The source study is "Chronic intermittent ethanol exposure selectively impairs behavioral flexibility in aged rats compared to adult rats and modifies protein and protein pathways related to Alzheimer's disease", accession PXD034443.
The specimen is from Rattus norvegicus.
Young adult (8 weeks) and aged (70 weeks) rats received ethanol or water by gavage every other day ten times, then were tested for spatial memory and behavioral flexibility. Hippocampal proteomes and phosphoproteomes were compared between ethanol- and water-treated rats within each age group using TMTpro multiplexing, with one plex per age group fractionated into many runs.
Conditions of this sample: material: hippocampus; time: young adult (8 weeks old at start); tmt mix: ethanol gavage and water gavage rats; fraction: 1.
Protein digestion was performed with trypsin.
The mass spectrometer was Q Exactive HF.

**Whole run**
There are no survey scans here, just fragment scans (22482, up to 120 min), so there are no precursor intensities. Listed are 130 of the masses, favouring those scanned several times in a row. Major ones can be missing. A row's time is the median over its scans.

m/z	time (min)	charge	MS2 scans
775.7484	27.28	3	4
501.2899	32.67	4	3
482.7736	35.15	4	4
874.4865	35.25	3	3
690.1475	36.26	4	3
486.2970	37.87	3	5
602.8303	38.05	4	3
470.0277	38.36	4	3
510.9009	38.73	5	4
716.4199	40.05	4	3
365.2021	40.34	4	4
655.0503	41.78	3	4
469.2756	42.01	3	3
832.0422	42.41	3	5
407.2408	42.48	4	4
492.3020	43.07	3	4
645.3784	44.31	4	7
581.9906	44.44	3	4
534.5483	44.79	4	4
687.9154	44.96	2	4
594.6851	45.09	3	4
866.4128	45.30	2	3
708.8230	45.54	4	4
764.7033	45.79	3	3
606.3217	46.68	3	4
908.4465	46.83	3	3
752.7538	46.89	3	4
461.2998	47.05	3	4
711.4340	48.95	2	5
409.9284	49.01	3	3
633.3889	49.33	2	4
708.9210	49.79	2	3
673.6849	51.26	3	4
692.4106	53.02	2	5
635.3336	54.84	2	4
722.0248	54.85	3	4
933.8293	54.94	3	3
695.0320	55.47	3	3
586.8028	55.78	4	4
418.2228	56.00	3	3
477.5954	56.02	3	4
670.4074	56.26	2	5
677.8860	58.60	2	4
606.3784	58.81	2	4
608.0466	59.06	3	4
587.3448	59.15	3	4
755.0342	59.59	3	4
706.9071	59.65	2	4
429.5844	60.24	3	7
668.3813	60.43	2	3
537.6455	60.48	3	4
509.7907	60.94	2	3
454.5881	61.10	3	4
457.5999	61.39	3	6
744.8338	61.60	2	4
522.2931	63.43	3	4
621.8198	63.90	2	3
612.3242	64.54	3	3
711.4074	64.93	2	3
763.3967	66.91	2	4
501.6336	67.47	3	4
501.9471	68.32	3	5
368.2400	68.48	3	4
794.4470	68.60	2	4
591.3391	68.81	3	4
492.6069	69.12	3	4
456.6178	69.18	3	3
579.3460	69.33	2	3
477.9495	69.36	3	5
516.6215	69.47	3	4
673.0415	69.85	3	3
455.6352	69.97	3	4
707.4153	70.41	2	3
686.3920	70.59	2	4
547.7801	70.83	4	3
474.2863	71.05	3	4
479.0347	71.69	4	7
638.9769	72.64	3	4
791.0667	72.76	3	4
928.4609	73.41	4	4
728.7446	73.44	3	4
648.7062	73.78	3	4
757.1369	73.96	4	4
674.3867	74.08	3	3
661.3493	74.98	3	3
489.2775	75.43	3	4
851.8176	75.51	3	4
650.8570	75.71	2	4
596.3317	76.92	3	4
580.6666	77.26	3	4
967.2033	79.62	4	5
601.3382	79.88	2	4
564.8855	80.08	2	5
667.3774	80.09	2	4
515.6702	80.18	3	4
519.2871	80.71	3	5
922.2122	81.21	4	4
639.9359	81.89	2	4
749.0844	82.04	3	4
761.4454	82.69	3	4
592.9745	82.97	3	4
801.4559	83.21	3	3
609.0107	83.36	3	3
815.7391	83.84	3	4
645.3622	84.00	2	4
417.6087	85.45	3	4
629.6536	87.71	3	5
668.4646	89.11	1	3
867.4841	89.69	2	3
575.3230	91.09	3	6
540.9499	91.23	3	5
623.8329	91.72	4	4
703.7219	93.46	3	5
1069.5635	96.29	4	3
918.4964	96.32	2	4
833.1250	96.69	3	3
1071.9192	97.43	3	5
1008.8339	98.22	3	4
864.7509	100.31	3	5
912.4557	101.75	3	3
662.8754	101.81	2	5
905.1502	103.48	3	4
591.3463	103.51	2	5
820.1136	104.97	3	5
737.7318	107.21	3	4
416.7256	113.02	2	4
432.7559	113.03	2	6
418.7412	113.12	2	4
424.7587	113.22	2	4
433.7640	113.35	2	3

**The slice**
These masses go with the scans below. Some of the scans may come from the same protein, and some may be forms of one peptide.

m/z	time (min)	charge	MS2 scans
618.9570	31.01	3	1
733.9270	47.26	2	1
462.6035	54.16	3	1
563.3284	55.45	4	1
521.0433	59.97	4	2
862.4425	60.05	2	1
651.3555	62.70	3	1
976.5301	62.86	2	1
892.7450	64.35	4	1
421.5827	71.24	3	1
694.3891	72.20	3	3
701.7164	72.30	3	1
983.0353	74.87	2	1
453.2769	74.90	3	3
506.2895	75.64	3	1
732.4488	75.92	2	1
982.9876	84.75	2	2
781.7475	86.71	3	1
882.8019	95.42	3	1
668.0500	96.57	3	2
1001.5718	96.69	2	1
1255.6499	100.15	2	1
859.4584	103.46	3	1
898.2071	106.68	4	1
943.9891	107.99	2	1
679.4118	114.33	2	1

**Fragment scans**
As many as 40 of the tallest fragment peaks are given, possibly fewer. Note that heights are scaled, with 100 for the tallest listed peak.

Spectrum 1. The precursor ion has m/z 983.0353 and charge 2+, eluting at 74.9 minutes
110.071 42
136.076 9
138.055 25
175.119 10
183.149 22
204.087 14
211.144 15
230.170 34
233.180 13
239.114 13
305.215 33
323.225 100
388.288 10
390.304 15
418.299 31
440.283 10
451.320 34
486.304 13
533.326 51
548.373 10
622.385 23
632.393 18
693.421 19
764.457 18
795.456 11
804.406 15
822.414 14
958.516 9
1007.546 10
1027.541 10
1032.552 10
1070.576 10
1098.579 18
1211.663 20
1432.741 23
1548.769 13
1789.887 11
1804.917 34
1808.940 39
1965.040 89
ID: (tmtpro)-IN(deam)VYYNEAAGNK(tmtpro) (near certain)
Peak identities: imm(Y) at 136.08, tag ion at 305.22, a1 at 390.30, b1 at 418.30, y1 at 451.32, b2 at 533.33, y3 at 622.39, b3 at 632.39, y4 at 693.42, y5 at 764.46, b4 at 795.46, b5 at 958.52, y7 at 1007.55, y10 at 1432.74

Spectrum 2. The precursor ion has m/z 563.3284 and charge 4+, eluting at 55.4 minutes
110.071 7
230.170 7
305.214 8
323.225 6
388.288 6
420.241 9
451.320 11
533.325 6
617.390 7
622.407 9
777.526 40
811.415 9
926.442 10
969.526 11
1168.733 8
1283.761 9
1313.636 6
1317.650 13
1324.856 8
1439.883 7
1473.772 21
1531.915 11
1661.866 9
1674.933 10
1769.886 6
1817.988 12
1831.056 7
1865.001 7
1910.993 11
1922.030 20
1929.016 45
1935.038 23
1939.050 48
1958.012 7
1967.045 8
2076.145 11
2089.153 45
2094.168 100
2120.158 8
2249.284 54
ID: (tmtpro)-DLYDDK(tmtpro)DGLRK(tmtpro) (near certain)
Peak identities: tag ion at 305.21, b1 at 420.24, y1 at 451.32, b2 at 533.33, y4 at 777.53, b4 at 811.42, b5 at 926.44, y6 at 1324.86, y7 at 1439.88, b7 at 1473.77, y10 at 1831.06

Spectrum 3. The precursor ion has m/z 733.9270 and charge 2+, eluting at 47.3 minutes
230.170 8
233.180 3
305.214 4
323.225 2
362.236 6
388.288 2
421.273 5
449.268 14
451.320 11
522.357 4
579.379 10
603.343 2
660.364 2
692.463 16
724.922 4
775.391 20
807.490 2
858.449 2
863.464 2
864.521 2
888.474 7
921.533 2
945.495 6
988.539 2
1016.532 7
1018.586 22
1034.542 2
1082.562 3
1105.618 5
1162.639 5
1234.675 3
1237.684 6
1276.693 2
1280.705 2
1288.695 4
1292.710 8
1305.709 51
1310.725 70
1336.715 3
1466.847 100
ID: (tmtpro)-GSPGGDLGAK(tmtpro) (near certain)
Peak identities: tag ion at 305.21, b1 at 362.24, a2 at 421.27, b2 at 449.27, y1 at 451.32, y2 at 522.36, y3 at 579.38, b4 at 603.34, b5 at 660.36, y4 at 692.46, prec-H2O^2 at 724.92, b6 at 775.39, y5 at 807.49, b7 at 888.47, y7 at 921.53, b8 at 945.50, a9 at 988.54, b9 at 1016.53, y8 at 1018.59, y9 at 1105.62, prec at 1466.85

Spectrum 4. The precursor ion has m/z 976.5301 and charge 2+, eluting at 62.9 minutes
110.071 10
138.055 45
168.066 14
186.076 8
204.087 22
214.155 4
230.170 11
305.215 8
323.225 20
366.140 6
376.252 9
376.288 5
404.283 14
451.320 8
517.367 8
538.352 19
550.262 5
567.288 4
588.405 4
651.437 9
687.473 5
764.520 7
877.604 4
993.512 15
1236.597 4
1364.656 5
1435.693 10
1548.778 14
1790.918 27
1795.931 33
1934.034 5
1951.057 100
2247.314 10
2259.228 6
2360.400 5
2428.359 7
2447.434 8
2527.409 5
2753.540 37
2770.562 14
ID: (tmtpro)-VLAQQDSAAAQQYVR (very likely)
Peak identities: tag ion at 305.22, a1 at 376.29, b1 at 404.28, b2 at 517.37, b3 at 588.41, y9 at 993.51, y11 at 1236.60, y12 at 1364.66, y13 at 1435.69, y14 at 1548.78

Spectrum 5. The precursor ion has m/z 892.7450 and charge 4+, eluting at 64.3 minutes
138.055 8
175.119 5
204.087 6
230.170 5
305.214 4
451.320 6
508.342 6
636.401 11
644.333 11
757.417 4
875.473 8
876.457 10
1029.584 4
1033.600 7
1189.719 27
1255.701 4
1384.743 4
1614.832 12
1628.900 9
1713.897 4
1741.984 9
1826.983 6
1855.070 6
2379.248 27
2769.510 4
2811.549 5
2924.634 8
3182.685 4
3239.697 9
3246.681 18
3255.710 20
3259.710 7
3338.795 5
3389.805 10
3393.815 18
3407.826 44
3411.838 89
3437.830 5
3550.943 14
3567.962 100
ID: (tmtpro)-SHDLK(tmtpro)PNGGNILVTEENK(tmtpro)EEYIR (very likely)
Peak identities: y1 at 175.12, tag ion at 305.21, b3 at 644.33, b4 at 757.42, b5 at 1189.72, y7 at 1255.70, y8 at 1384.74, y10 at 1614.83, b10 at 1628.90, y11 at 1713.90, b11 at 1741.98, y12 at 1826.98, b12 at 1855.07, y18 at 2379.25, y19 at 2811.55, y20 at 2924.63, prec at 3567.96

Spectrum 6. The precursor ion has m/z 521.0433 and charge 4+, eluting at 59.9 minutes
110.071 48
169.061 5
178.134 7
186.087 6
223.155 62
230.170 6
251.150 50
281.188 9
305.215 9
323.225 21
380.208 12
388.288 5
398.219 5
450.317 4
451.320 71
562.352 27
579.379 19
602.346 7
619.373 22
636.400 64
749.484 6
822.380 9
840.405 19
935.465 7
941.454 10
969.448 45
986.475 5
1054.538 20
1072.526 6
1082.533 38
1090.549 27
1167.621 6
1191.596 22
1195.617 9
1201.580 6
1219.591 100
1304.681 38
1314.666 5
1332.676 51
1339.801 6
ID: (tmtpro)-HIFGESDELIGQK(tmtpro) (near certain)
Peak identities: imm(H) at 110.07, int. GQ at 186.09, tag ion at 305.22, y1 at 451.32, y2-NH3 at 562.35, y2 at 579.38, y3-NH3 at 619.37, y3 at 636.40, y4 at 749.48, b7 at 1090.55, a8 at 1191.60, b8-H2O at 1201.58, b8 at 1219.59, a9 at 1304.68, b9-H2O at 1314.67, b9 at 1332.68

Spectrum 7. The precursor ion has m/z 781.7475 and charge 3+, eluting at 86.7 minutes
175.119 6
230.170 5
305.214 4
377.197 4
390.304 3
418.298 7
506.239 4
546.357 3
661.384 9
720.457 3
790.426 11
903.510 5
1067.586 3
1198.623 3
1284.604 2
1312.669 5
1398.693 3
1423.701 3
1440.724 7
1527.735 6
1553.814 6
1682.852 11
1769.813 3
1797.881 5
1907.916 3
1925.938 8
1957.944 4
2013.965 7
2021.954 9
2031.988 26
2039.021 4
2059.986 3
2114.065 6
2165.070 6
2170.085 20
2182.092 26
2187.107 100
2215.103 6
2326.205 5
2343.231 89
ID: (tmtpro)-LQDEIQNMK(tmtpro)EEMAR (near certain)
Peak identities: y1 at 175.12, tag ion at 305.21, y3 at 377.20, a1 at 390.30, b1 at 418.30, y4 at 506.24, b2 at 546.36, b3 at 661.38, b4 at 790.43, b5 at 903.51, y6 at 1067.59, y7 at 1198.62, y8 at 1312.67, y9-NH3 at 1423.70, y9 at 1440.72, y10 at 1553.81, y11 at 1682.85, y12 at 1797.88, y13-H2O at 1907.92, y13 at 1925.94, prec at 2343.23

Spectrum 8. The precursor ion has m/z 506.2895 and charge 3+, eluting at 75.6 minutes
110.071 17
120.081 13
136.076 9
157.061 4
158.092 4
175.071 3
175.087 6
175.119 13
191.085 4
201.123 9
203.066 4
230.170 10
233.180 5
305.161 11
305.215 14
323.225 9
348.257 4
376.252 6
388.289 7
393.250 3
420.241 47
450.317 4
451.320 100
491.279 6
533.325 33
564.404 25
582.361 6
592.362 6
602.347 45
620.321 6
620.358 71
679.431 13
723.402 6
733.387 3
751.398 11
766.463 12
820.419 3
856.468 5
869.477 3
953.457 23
ID: (tmtpro)-DISMSDLK(tmtpro) (near certain)
Peak identities: int. SD-CO at 175.07, int. IS at 201.12, int. SD at 203.07, tag ion at 305.22, b1 at 420.24, y1 at 451.32, b2 at 533.33, y2 at 564.40, a3 at 592.36, b3-H2O at 602.35, b3 at 620.36, y3 at 679.43, a4 at 723.40, b4-H2O at 733.39, b4 at 751.40, y4 at 766.46, b5-H2O at 820.42, b6 at 953.46

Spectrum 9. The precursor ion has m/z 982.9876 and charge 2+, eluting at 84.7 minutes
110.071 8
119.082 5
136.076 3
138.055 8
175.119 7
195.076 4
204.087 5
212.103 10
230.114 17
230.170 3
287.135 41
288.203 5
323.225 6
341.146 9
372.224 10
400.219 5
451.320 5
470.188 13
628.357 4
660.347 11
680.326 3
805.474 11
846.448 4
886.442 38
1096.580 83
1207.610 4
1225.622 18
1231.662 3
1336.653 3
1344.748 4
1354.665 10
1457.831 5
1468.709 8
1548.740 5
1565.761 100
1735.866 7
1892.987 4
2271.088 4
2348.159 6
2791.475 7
ID: TQGLPNEEPLPEGWEIR (near certain)
Peak identities: y1 at 175.12, b2-H2O at 212.10, b2 at 230.11, b3 at 287.14, y2 at 288.20, int. PNE at 341.15, a4 at 372.22, b4 at 400.22, int. PNEE at 470.19, y5 at 660.35, int. PNEEPL at 680.33, y7 at 886.44, y9 at 1096.58, y10-H2O at 1207.61, y10 at 1225.62, y11-H2O at 1336.65, y11 at 1354.67, y12 at 1468.71, b14 at 1548.74, y13 at 1565.76, y15 at 1735.87

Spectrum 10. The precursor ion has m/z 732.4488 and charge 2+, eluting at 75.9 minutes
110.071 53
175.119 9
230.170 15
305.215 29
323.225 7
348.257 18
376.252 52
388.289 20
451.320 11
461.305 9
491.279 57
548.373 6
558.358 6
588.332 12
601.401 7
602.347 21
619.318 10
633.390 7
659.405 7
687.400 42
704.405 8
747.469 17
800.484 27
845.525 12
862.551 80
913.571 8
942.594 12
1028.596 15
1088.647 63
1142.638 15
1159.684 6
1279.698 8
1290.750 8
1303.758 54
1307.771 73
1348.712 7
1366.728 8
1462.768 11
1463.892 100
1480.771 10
ID: (tmtpro)-APEPPPALIVR (very likely)
Peak identities: y1 at 175.12, tag ion at 305.22, a1 at 348.26, b1 at 376.25, b3 at 602.35, y8-NH3 at 845.53, y8 at 862.55, y10 at 1088.65, prec at 1463.89

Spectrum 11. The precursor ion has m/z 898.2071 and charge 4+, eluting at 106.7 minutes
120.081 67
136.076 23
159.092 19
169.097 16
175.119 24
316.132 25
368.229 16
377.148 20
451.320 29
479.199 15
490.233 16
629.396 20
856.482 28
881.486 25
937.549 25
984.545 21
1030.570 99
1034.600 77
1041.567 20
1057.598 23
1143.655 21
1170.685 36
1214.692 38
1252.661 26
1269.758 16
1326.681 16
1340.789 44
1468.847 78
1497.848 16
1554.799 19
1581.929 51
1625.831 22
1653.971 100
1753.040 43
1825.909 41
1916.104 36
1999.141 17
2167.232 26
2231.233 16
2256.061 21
ID: none found

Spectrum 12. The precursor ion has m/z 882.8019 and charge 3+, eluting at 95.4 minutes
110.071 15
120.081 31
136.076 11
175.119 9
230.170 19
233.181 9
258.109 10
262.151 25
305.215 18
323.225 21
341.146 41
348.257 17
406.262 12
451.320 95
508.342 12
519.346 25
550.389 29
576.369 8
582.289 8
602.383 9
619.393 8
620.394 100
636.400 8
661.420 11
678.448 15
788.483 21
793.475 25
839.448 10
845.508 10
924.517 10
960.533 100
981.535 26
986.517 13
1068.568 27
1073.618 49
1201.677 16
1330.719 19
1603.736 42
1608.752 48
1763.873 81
ID: (tmtpro)-TLTPAGDLQETFSGMDQVK(tmtpro) (near certain)
Peak identities: imm(F) at 120.08, int. QE at 258.11, tag ion at 305.22, int. PAGD at 341.15, b1 at 406.26, y1 at 451.32, b2 at 519.35, y2 at 550.39, int. PAGDLQ at 582.29, b3-H2O at 602.38, b3 at 620.39, y3-NH3 at 661.42, y3 at 678.45, b5 at 788.48, y4 at 793.48, b6 at 845.51, y5 at 924.52, b7 at 960.53, y6 at 981.54, y7 at 1068.57, b8 at 1073.62, b9 at 1201.68, b10 at 1330.72

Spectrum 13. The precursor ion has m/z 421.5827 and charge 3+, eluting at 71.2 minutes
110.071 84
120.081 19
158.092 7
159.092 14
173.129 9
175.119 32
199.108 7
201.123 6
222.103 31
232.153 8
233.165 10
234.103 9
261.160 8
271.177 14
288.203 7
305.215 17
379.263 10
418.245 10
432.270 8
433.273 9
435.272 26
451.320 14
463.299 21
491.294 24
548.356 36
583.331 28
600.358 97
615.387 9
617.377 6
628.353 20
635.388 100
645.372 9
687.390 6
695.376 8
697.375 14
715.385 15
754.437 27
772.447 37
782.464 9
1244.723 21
ID: (tmtpro)-WHSLFLR (near certain)
Peak identities: imm(H) at 110.07, imm(F) at 120.08, y1-NH3 at 158.09, imm(W) at 159.09, int. SL-CO at 173.13, y1 at 175.12, int. SL at 201.12, int. LF-CO at 233.17, int. LF at 261.16, y2-NH3 at 271.18, y2 at 288.20, tag ion at 305.22, y3-NH3 at 418.25, y3 at 435.27, a1 at 463.30, b1 at 491.29, y4 at 548.36, a2 at 600.36, y5-H2O at 617.38, b2 at 628.35, y5 at 635.39, a3 at 687.39, b3-H2O at 697.38, b3 at 715.39, y6-H2O at 754.44, y6 at 772.45

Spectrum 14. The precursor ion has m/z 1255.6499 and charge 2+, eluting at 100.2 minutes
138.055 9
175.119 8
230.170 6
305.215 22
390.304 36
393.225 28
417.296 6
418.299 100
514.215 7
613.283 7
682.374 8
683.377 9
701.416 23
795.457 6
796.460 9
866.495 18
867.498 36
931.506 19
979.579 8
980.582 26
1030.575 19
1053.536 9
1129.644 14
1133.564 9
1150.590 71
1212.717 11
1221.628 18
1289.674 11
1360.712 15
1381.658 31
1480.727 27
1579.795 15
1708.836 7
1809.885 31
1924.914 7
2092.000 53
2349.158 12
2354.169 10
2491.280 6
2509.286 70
ID: (tmtpro)-LPADTEVVC(cam)APPTAYIDFAR (near certain)
Peak identities: y1 at 175.12, tag ion at 305.22, a1 at 390.30, y3 at 393.23, b1 at 418.30, int. PADTE at 514.22, int. PADTEV at 613.28, b4 at 701.42, b6 at 931.51, b7 at 1030.58, y9 at 1053.54, b8 at 1129.64, y10-NH3 at 1133.56, y10 at 1150.59, y11 at 1221.63, b9 at 1289.67, b10 at 1360.71, y12 at 1381.66, y13 at 1480.73, y14 at 1579.80, y15 at 1708.84, y16 at 1809.89, y17 at 1924.91

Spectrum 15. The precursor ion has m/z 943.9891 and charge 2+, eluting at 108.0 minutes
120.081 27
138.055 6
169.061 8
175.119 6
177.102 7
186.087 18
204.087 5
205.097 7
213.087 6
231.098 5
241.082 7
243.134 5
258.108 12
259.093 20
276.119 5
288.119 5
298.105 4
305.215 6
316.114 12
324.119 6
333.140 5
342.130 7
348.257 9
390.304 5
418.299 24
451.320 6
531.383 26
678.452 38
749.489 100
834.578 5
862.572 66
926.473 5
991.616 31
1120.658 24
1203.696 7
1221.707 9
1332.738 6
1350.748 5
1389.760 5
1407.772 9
ID: (tmtpro)-LLFAIEETEGFGQE (near certain)
Peak identities: imm(F) at 120.08, int. GF-CO at 177.10, int. GQ at 186.09, int. GF at 205.10, int. ET-H2O at 213.09, int. ET at 231.10, int. IE at 243.13, y2-H2O at 258.11, y2-NH3 at 259.09, y2 at 276.12, int. TEG at 288.12, tag ion at 305.22, y3-NH3 at 316.11, y3 at 333.14, a1 at 390.30, b1 at 418.30, b2 at 531.38, b3 at 678.45, b4 at 749.49, a5 at 834.58, b5 at 862.57, b6 at 991.62, b7 at 1120.66, b8-H2O at 1203.70, b8 at 1221.71, b9-H2O at 1332.74, b9 at 1350.75, b10-H2O at 1389.76, b10 at 1407.77

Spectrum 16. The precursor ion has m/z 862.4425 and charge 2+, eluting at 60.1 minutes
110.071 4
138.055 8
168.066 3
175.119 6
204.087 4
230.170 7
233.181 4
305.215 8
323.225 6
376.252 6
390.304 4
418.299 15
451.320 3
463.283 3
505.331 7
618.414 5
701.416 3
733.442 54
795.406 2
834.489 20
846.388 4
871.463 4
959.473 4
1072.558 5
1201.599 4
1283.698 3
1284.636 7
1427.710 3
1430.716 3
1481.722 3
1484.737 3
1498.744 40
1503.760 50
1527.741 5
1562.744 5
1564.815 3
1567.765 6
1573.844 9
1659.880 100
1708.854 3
ID: (tmtpro)-AM(ox)ELLSAC(cam)QGPAR (very likely)
Peak identities: y1 at 175.12, tag ion at 305.22, b1 at 376.25, b4-CH4SO at 701.42, y8 at 846.39, y9 at 959.47, y10 at 1072.56, y11 at 1201.60, y12-CH4SO at 1284.64

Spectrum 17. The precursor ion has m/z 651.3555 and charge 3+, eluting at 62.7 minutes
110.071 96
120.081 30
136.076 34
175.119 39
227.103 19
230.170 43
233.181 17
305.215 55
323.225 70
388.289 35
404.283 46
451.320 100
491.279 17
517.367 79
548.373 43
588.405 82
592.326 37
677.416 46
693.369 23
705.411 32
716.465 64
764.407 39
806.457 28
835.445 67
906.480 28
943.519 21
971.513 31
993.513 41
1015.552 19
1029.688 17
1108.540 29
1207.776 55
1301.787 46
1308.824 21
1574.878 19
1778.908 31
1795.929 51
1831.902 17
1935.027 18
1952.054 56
The same neutral mass as scan 4, in a different charge state and at about the same time. Recurring here: scan 4's b1, b2, b3 and y9.
ID: (tmtpro)-VLAQQDSAAAQQYVR (near certain)
Peak identities: imm(Y) at 136.08, y1 at 175.12, tag ion at 305.22, b1 at 404.28, b2 at 517.37, b3 at 588.41, y5 at 693.37, b4 at 716.47, y6 at 764.41, y7 at 835.45, y8 at 906.48, y9 at 993.51, y10 at 1108.54, prec at 1952.05

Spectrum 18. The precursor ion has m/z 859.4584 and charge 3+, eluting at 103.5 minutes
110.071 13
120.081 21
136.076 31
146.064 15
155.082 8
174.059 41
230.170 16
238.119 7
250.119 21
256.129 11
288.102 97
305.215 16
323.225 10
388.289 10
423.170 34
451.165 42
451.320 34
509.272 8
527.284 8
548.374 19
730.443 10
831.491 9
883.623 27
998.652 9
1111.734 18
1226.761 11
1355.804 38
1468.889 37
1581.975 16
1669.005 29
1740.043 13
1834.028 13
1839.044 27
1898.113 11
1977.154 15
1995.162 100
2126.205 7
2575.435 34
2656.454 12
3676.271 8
ID: (ac)-MNYMPGTASLIEDIDK(tmtpro)K(tmtpro) (near certain)
Peak identities: imm(Y) at 136.08, a1 at 146.06, int. PG at 155.08, b1 at 174.06, int. PGT-H2O at 238.12, int. PGT at 256.13, b2 at 288.10, tag ion at 305.22, a3 at 423.17, b3 at 451.17, y1 at 451.32, int. PGTASL at 527.28, y2 at 883.62, y3 at 998.65, y4 at 1111.73, y5 at 1226.76, y6 at 1355.80, y7 at 1468.89, y8 at 1581.98, y9 at 1669.01, y10 at 1740.04, y12 at 1898.11, y13-H2O at 1977.15, y13 at 1995.16, y14 at 2126.21

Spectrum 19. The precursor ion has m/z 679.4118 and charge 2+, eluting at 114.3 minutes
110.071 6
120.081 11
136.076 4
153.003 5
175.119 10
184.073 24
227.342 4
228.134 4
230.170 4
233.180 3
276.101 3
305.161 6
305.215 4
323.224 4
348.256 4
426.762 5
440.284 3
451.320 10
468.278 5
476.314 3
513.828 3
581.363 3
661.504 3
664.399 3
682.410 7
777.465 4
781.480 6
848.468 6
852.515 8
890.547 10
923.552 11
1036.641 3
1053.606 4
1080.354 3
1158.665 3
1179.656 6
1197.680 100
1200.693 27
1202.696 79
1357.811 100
ID: (tmtpro)-YLTVAAIFR (near certain)
Peak identities: imm(F) at 120.08, imm(Y) at 136.08, y1 at 175.12, y2-NH3 at 305.16, tag ion at 305.22, a1 at 440.28, b1 at 468.28, b2 at 581.36, b3-H2O at 664.40, b3 at 682.41, y7 at 777.47, b4 at 781.48, b5 at 852.52, y8 at 890.55, b6 at 923.55, b7 at 1036.64, prec at 1357.81

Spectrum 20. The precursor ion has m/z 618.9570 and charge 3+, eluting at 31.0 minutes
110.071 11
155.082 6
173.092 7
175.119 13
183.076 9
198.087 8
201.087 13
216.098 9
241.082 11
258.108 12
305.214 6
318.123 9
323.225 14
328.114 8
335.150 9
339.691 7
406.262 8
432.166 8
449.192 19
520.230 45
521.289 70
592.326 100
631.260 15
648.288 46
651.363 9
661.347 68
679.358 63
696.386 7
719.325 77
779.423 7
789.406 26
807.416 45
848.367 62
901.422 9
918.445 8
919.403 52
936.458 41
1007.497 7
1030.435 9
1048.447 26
ID: (tmtpro)-TDASQEAEAQANC(cam)R (near certain)
Peak identities: int. EA-CO at 173.09, y1 at 175.12, int. EA-H2O at 183.08, int. SQ-H2O at 198.09, int. EA at 201.09, int. SQ at 216.10, int. QE at 258.11, tag ion at 305.21, y2-NH3 at 318.12, y2 at 335.15, b1 at 406.26, y3-NH3 at 432.17, y3 at 449.19, y4 at 520.23, b2 at 521.29, b3 at 592.33, y5-NH3 at 631.26, y5 at 648.29, a4 at 651.36, b4-H2O at 661.35, b4 at 679.36, y6 at 719.33, a5 at 779.42, b5-H2O at 789.41, b5 at 807.42, y7 at 848.37, b6-H2O at 918.45, y8 at 919.40, b6 at 936.46, b7 at 1007.50, y9-H2O at 1030.44, y9 at 1048.45

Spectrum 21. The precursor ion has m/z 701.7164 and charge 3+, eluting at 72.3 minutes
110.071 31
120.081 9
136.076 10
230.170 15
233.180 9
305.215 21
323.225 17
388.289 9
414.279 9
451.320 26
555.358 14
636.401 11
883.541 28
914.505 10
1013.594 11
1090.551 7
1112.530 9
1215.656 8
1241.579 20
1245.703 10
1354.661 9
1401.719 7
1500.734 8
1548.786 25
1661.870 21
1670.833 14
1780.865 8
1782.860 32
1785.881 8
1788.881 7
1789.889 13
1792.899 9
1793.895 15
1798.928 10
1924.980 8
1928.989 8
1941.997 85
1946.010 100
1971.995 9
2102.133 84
Compared with scan 6, this peptide measures about 21.98 Da heavier. The peaks in common include that scan's b7, y1 and y3. Moved by the same mass: scan 6's b8 to 1241.58, b9 to 1354.66.
ID: (tmtpro)-HIFGESDELIGQK(tmtpro), carrying a sodium ion in place of a proton (+21.982 Da) at an undetermined site (very likely)
Peak identities: imm(H) at 110.07, imm(F) at 120.08, tag ion at 305.22, a1 at 414.28, y1 at 451.32, b2 at 555.36, y3 at 636.40, y6 at 1013.59, b7 at 1090.55, y8 at 1215.66, b8 at 1241.58, b9 at 1354.66, y10 at 1401.72, y11 at 1548.79, y12 at 1661.87

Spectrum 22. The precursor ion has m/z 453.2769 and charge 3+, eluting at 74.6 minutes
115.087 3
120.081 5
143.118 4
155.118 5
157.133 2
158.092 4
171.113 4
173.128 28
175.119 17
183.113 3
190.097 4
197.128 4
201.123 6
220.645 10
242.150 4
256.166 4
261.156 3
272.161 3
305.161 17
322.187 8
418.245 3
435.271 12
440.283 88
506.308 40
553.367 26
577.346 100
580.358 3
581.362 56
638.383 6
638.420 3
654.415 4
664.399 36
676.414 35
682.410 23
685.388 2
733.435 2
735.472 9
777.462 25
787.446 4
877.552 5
Same neutral mass as scan 19, in a different charge state, but 40 min earlier. Shared peaks include scan 19's b2, b3, y1 and y7.
ID: (tmtpro)-YLTVAAIFR (near certain)
Peak identities: imm(F) at 120.08, int. VA-CO at 143.12, y1-NH3 at 158.09, int. VA at 171.11, int. TV-CO at 173.13, y1 at 175.12, int. TV-H2O at 183.11, int. TV at 201.12, int. VAA at 242.15, int. AAI at 256.17, int. TVA at 272.16, y2-NH3 at 305.16, y2 at 322.19, y3-NH3 at 418.25, y3 at 435.27, a1 at 440.28, y4 at 506.31, a2 at 553.37, y5 at 577.35, b2 at 581.36, a3 at 654.42, b3-H2O at 664.40, y6 at 676.41, b3 at 682.41, y7 at 777.46

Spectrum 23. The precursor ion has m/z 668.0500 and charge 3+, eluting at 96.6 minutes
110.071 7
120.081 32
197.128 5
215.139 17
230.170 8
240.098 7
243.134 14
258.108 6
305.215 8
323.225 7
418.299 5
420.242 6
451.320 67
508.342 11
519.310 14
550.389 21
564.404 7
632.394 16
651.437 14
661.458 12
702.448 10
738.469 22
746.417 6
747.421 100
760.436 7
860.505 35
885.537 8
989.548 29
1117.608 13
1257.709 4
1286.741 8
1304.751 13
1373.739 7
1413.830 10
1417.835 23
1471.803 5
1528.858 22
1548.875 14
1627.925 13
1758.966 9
ID: (tmtpro)-DVLDIEQFSTVK(tmtpro) (near certain)
Peak identities: imm(F) at 120.08, int. IE-CO at 215.14, int. EQ-H2O at 240.10, int. IE at 243.13, int. EQ at 258.11, tag ion at 305.22, b1 at 420.24, y1 at 451.32, b2 at 519.31, y2 at 550.39, b3 at 632.39, y3 at 651.44, y4 at 738.47, b4 at 747.42, b5 at 860.51, y5 at 885.54, b6 at 989.55, b7 at 1117.61

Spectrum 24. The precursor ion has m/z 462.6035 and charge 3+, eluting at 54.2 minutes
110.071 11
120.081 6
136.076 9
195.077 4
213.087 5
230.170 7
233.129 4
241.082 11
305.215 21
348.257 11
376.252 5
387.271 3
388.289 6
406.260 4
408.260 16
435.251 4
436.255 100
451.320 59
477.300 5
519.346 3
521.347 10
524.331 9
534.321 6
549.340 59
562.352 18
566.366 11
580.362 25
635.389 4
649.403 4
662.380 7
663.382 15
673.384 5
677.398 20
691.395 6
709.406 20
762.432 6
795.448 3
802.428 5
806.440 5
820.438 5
ID: (tmtpro)-MGALEEK(tmtpro) (very likely)
Peak identities: tag ion at 305.22, a1 at 408.26, b1 at 436.26, y1 at 451.32, y2-H2O at 562.35, y2 at 580.36, a4 at 649.40, b4 at 677.40, y3-H2O at 691.40, y3 at 709.41, b5 at 806.44

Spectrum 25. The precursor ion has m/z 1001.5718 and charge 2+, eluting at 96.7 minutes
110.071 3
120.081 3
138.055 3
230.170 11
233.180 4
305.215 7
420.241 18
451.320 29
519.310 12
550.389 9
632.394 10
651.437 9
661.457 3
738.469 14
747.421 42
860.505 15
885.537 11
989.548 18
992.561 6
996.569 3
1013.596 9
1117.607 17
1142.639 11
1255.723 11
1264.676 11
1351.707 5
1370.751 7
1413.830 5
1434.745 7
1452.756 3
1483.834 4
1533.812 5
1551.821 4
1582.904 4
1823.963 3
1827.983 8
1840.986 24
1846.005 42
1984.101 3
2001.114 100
The same neutral mass as scan 23, at another charge and at about the same time. Shared peaks include that scan's b5, b6, b7, y1, y2, y3, y4 and y5.
ID: (tmtpro)-DVLDIEQFSTVK(tmtpro) (near certain)
Peak identities: imm(F) at 120.08, tag ion at 305.22, b1 at 420.24, y1 at 451.32, b2 at 519.31, y2 at 550.39, b3 at 632.39, y3 at 651.44, y4 at 738.47, b4 at 747.42, b5 at 860.51, y5 at 885.54, b6 at 989.55, prec-H2O^2 at 992.56, y6-NH3 at 996.57, y6 at 1013.60, b7 at 1117.61, y7 at 1142.64, y8 at 1255.72, b8 at 1264.68, b9 at 1351.71, y9 at 1370.75, b10-H2O at 1434.75, b10 at 1452.76, y10 at 1483.83, b11-H2O at 1533.81, b11 at 1551.82, y11 at 1582.90

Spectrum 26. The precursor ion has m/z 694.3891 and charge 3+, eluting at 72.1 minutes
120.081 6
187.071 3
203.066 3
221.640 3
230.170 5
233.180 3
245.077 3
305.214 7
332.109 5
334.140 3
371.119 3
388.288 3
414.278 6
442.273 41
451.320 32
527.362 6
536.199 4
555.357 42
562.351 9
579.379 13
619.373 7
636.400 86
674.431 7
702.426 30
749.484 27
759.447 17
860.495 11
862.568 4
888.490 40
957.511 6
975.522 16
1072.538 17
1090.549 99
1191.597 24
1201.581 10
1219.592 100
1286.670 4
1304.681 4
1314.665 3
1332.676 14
Same neutral mass as scan 6, in a different charge state, but 12 min later. Recurring here: that scan's b7, b8, b9, y1, y2, y3 and y4.
ID: (tmtpro)-HIFGESDELIGQK(tmtpro) (near certain)
Peak identities: imm(F) at 120.08, int. GE at 187.07, int. SD at 203.07, b1^2 at 221.64, int. DE at 245.08, tag ion at 305.21, int. ESD at 332.11, int. FGE at 334.14, a1 at 414.28, b1 at 442.27, y1 at 451.32, a2 at 527.36, b2 at 555.36, y2-NH3 at 562.35, y2 at 579.38, y3-NH3 at 619.37, y3 at 636.40, a3 at 674.43, b3 at 702.43, y4 at 749.48, b4 at 759.45, a5 at 860.50, y5 at 862.57, b5 at 888.49, b6-H2O at 957.51, b6 at 975.52, b7-H2O at 1072.54, b7 at 1090.55, a8 at 1191.60, b8-H2O at 1201.58, b8 at 1219.59, a9 at 1304.68, b9-H2O at 1314.67, b9 at 1332.68

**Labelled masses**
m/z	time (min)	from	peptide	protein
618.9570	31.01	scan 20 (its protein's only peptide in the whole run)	(tmtpro)-TDASQEAEAQANC(cam)R	Xpo5 (rests on one peptide)
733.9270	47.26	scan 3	(tmtpro)-GSPGGDLGAK(tmtpro)	Nmt2
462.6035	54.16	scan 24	(tmtpro)-MGALEEK(tmtpro)	Ppfia3
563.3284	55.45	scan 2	(tmtpro)-DLYDDK(tmtpro)DGLRK(tmtpro)	Sf3a3
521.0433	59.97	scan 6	(tmtpro)-HIFGESDELIGQK(tmtpro)	Tpi1
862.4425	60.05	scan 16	(tmtpro)-AM(ox)ELLSAC(cam)QGPAR	Nmt2
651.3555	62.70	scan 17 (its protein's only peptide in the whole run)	(tmtpro)-VLAQQDSAAAQQYVR	Tbc1d19 (rests on one peptide)
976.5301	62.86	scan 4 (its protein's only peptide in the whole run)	(tmtpro)-VLAQQDSAAAQQYVR	Tbc1d19 (rests on one peptide)
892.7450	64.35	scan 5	(tmtpro)-SHDLK(tmtpro)PNGGNILVTEENK(tmtpro)EEYIR	a variant or close relative of Wwp1
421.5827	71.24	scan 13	(tmtpro)-WHSLFLR	Ythdc2
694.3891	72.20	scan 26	(tmtpro)-HIFGESDELIGQK(tmtpro)	Tpi1
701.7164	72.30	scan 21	(tmtpro)-HIFGESDELIGQK(tmtpro) and a sodium ion in place of a proton (+21.982 Da), position not fixed by the fragments	Tpi1
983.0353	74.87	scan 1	(tmtpro)-IN(deam)VYYNEAAGNK(tmtpro)	Tubb2a
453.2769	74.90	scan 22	(tmtpro)-YLTVAAIFR	Tubb2a (or a close relative)
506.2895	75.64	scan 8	(tmtpro)-DISMSDLK(tmtpro)	Exoc6
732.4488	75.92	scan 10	(tmtpro)-APEPPPALIVR	Ythdc2
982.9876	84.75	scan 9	TQGLPNEEPLPEGWEIR	Wwp1
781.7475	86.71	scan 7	(tmtpro)-LQDEIQNMK(tmtpro)EEMAR	Vim
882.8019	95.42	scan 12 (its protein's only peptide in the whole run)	(tmtpro)-TLTPAGDLQETFSGMDQVK(tmtpro)	Pitrm1 (rests on one peptide)
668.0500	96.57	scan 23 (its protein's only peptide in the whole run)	(tmtpro)-DVLDIEQFSTVK(tmtpro)	Grk6 (or a close relative) (rests on one peptide)
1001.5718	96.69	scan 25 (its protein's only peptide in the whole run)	(tmtpro)-DVLDIEQFSTVK(tmtpro)	Grk6 (or a close relative) (rests on one peptide)
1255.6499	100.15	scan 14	(tmtpro)-LPADTEVVC(cam)APPTAYIDFAR	Tpi1
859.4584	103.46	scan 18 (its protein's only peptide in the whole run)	(ac)-MNYMPGTASLIEDIDK(tmtpro)K(tmtpro)	Lsm1 (rests on one peptide)
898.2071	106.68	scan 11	no label	-
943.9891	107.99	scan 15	(tmtpro)-LLFAIEETEGFGQE	Wwp1
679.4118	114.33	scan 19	(tmtpro)-YLTVAAIFR	Tubb2a (or a close relative)

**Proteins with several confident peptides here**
- Scans 1, 19 and 22: 2 peptides of Tubulin beta-2A chain (Tubb2a, P85108). These scans cover residues 47-58 and 310-318 of its 445 residues. 1 of the peptides could also come from a close relative.
- Scans 3 and 16: 2 peptides of Glycylpeptide N-tetradecanoyltransferase (Nmt2, A0A8I5ZLL5). These scans cover residues 37-46 and 128-140 of its 529 residues.
- Scans 5, 9 and 15: 3 peptides of NEDD4-like E3 ubiquitin-protein ligase WWP1 (Wwp1, F7FIK1) or of its close relatives.
- Scans 6, 14, 21 and 26: 2 peptides of Triosephosphate isomerase (Tpi1, P48500). These scans cover residues 34-53 and 101-113 of its 249 residues.
- Scans 10 and 13: 2 peptides of 3'-5' RNA helicase YTHDC2 (Ythdc2, A0A8I5ZKH1). These scans cover residues 801-811 and 1134-1140 of its 1434 residues.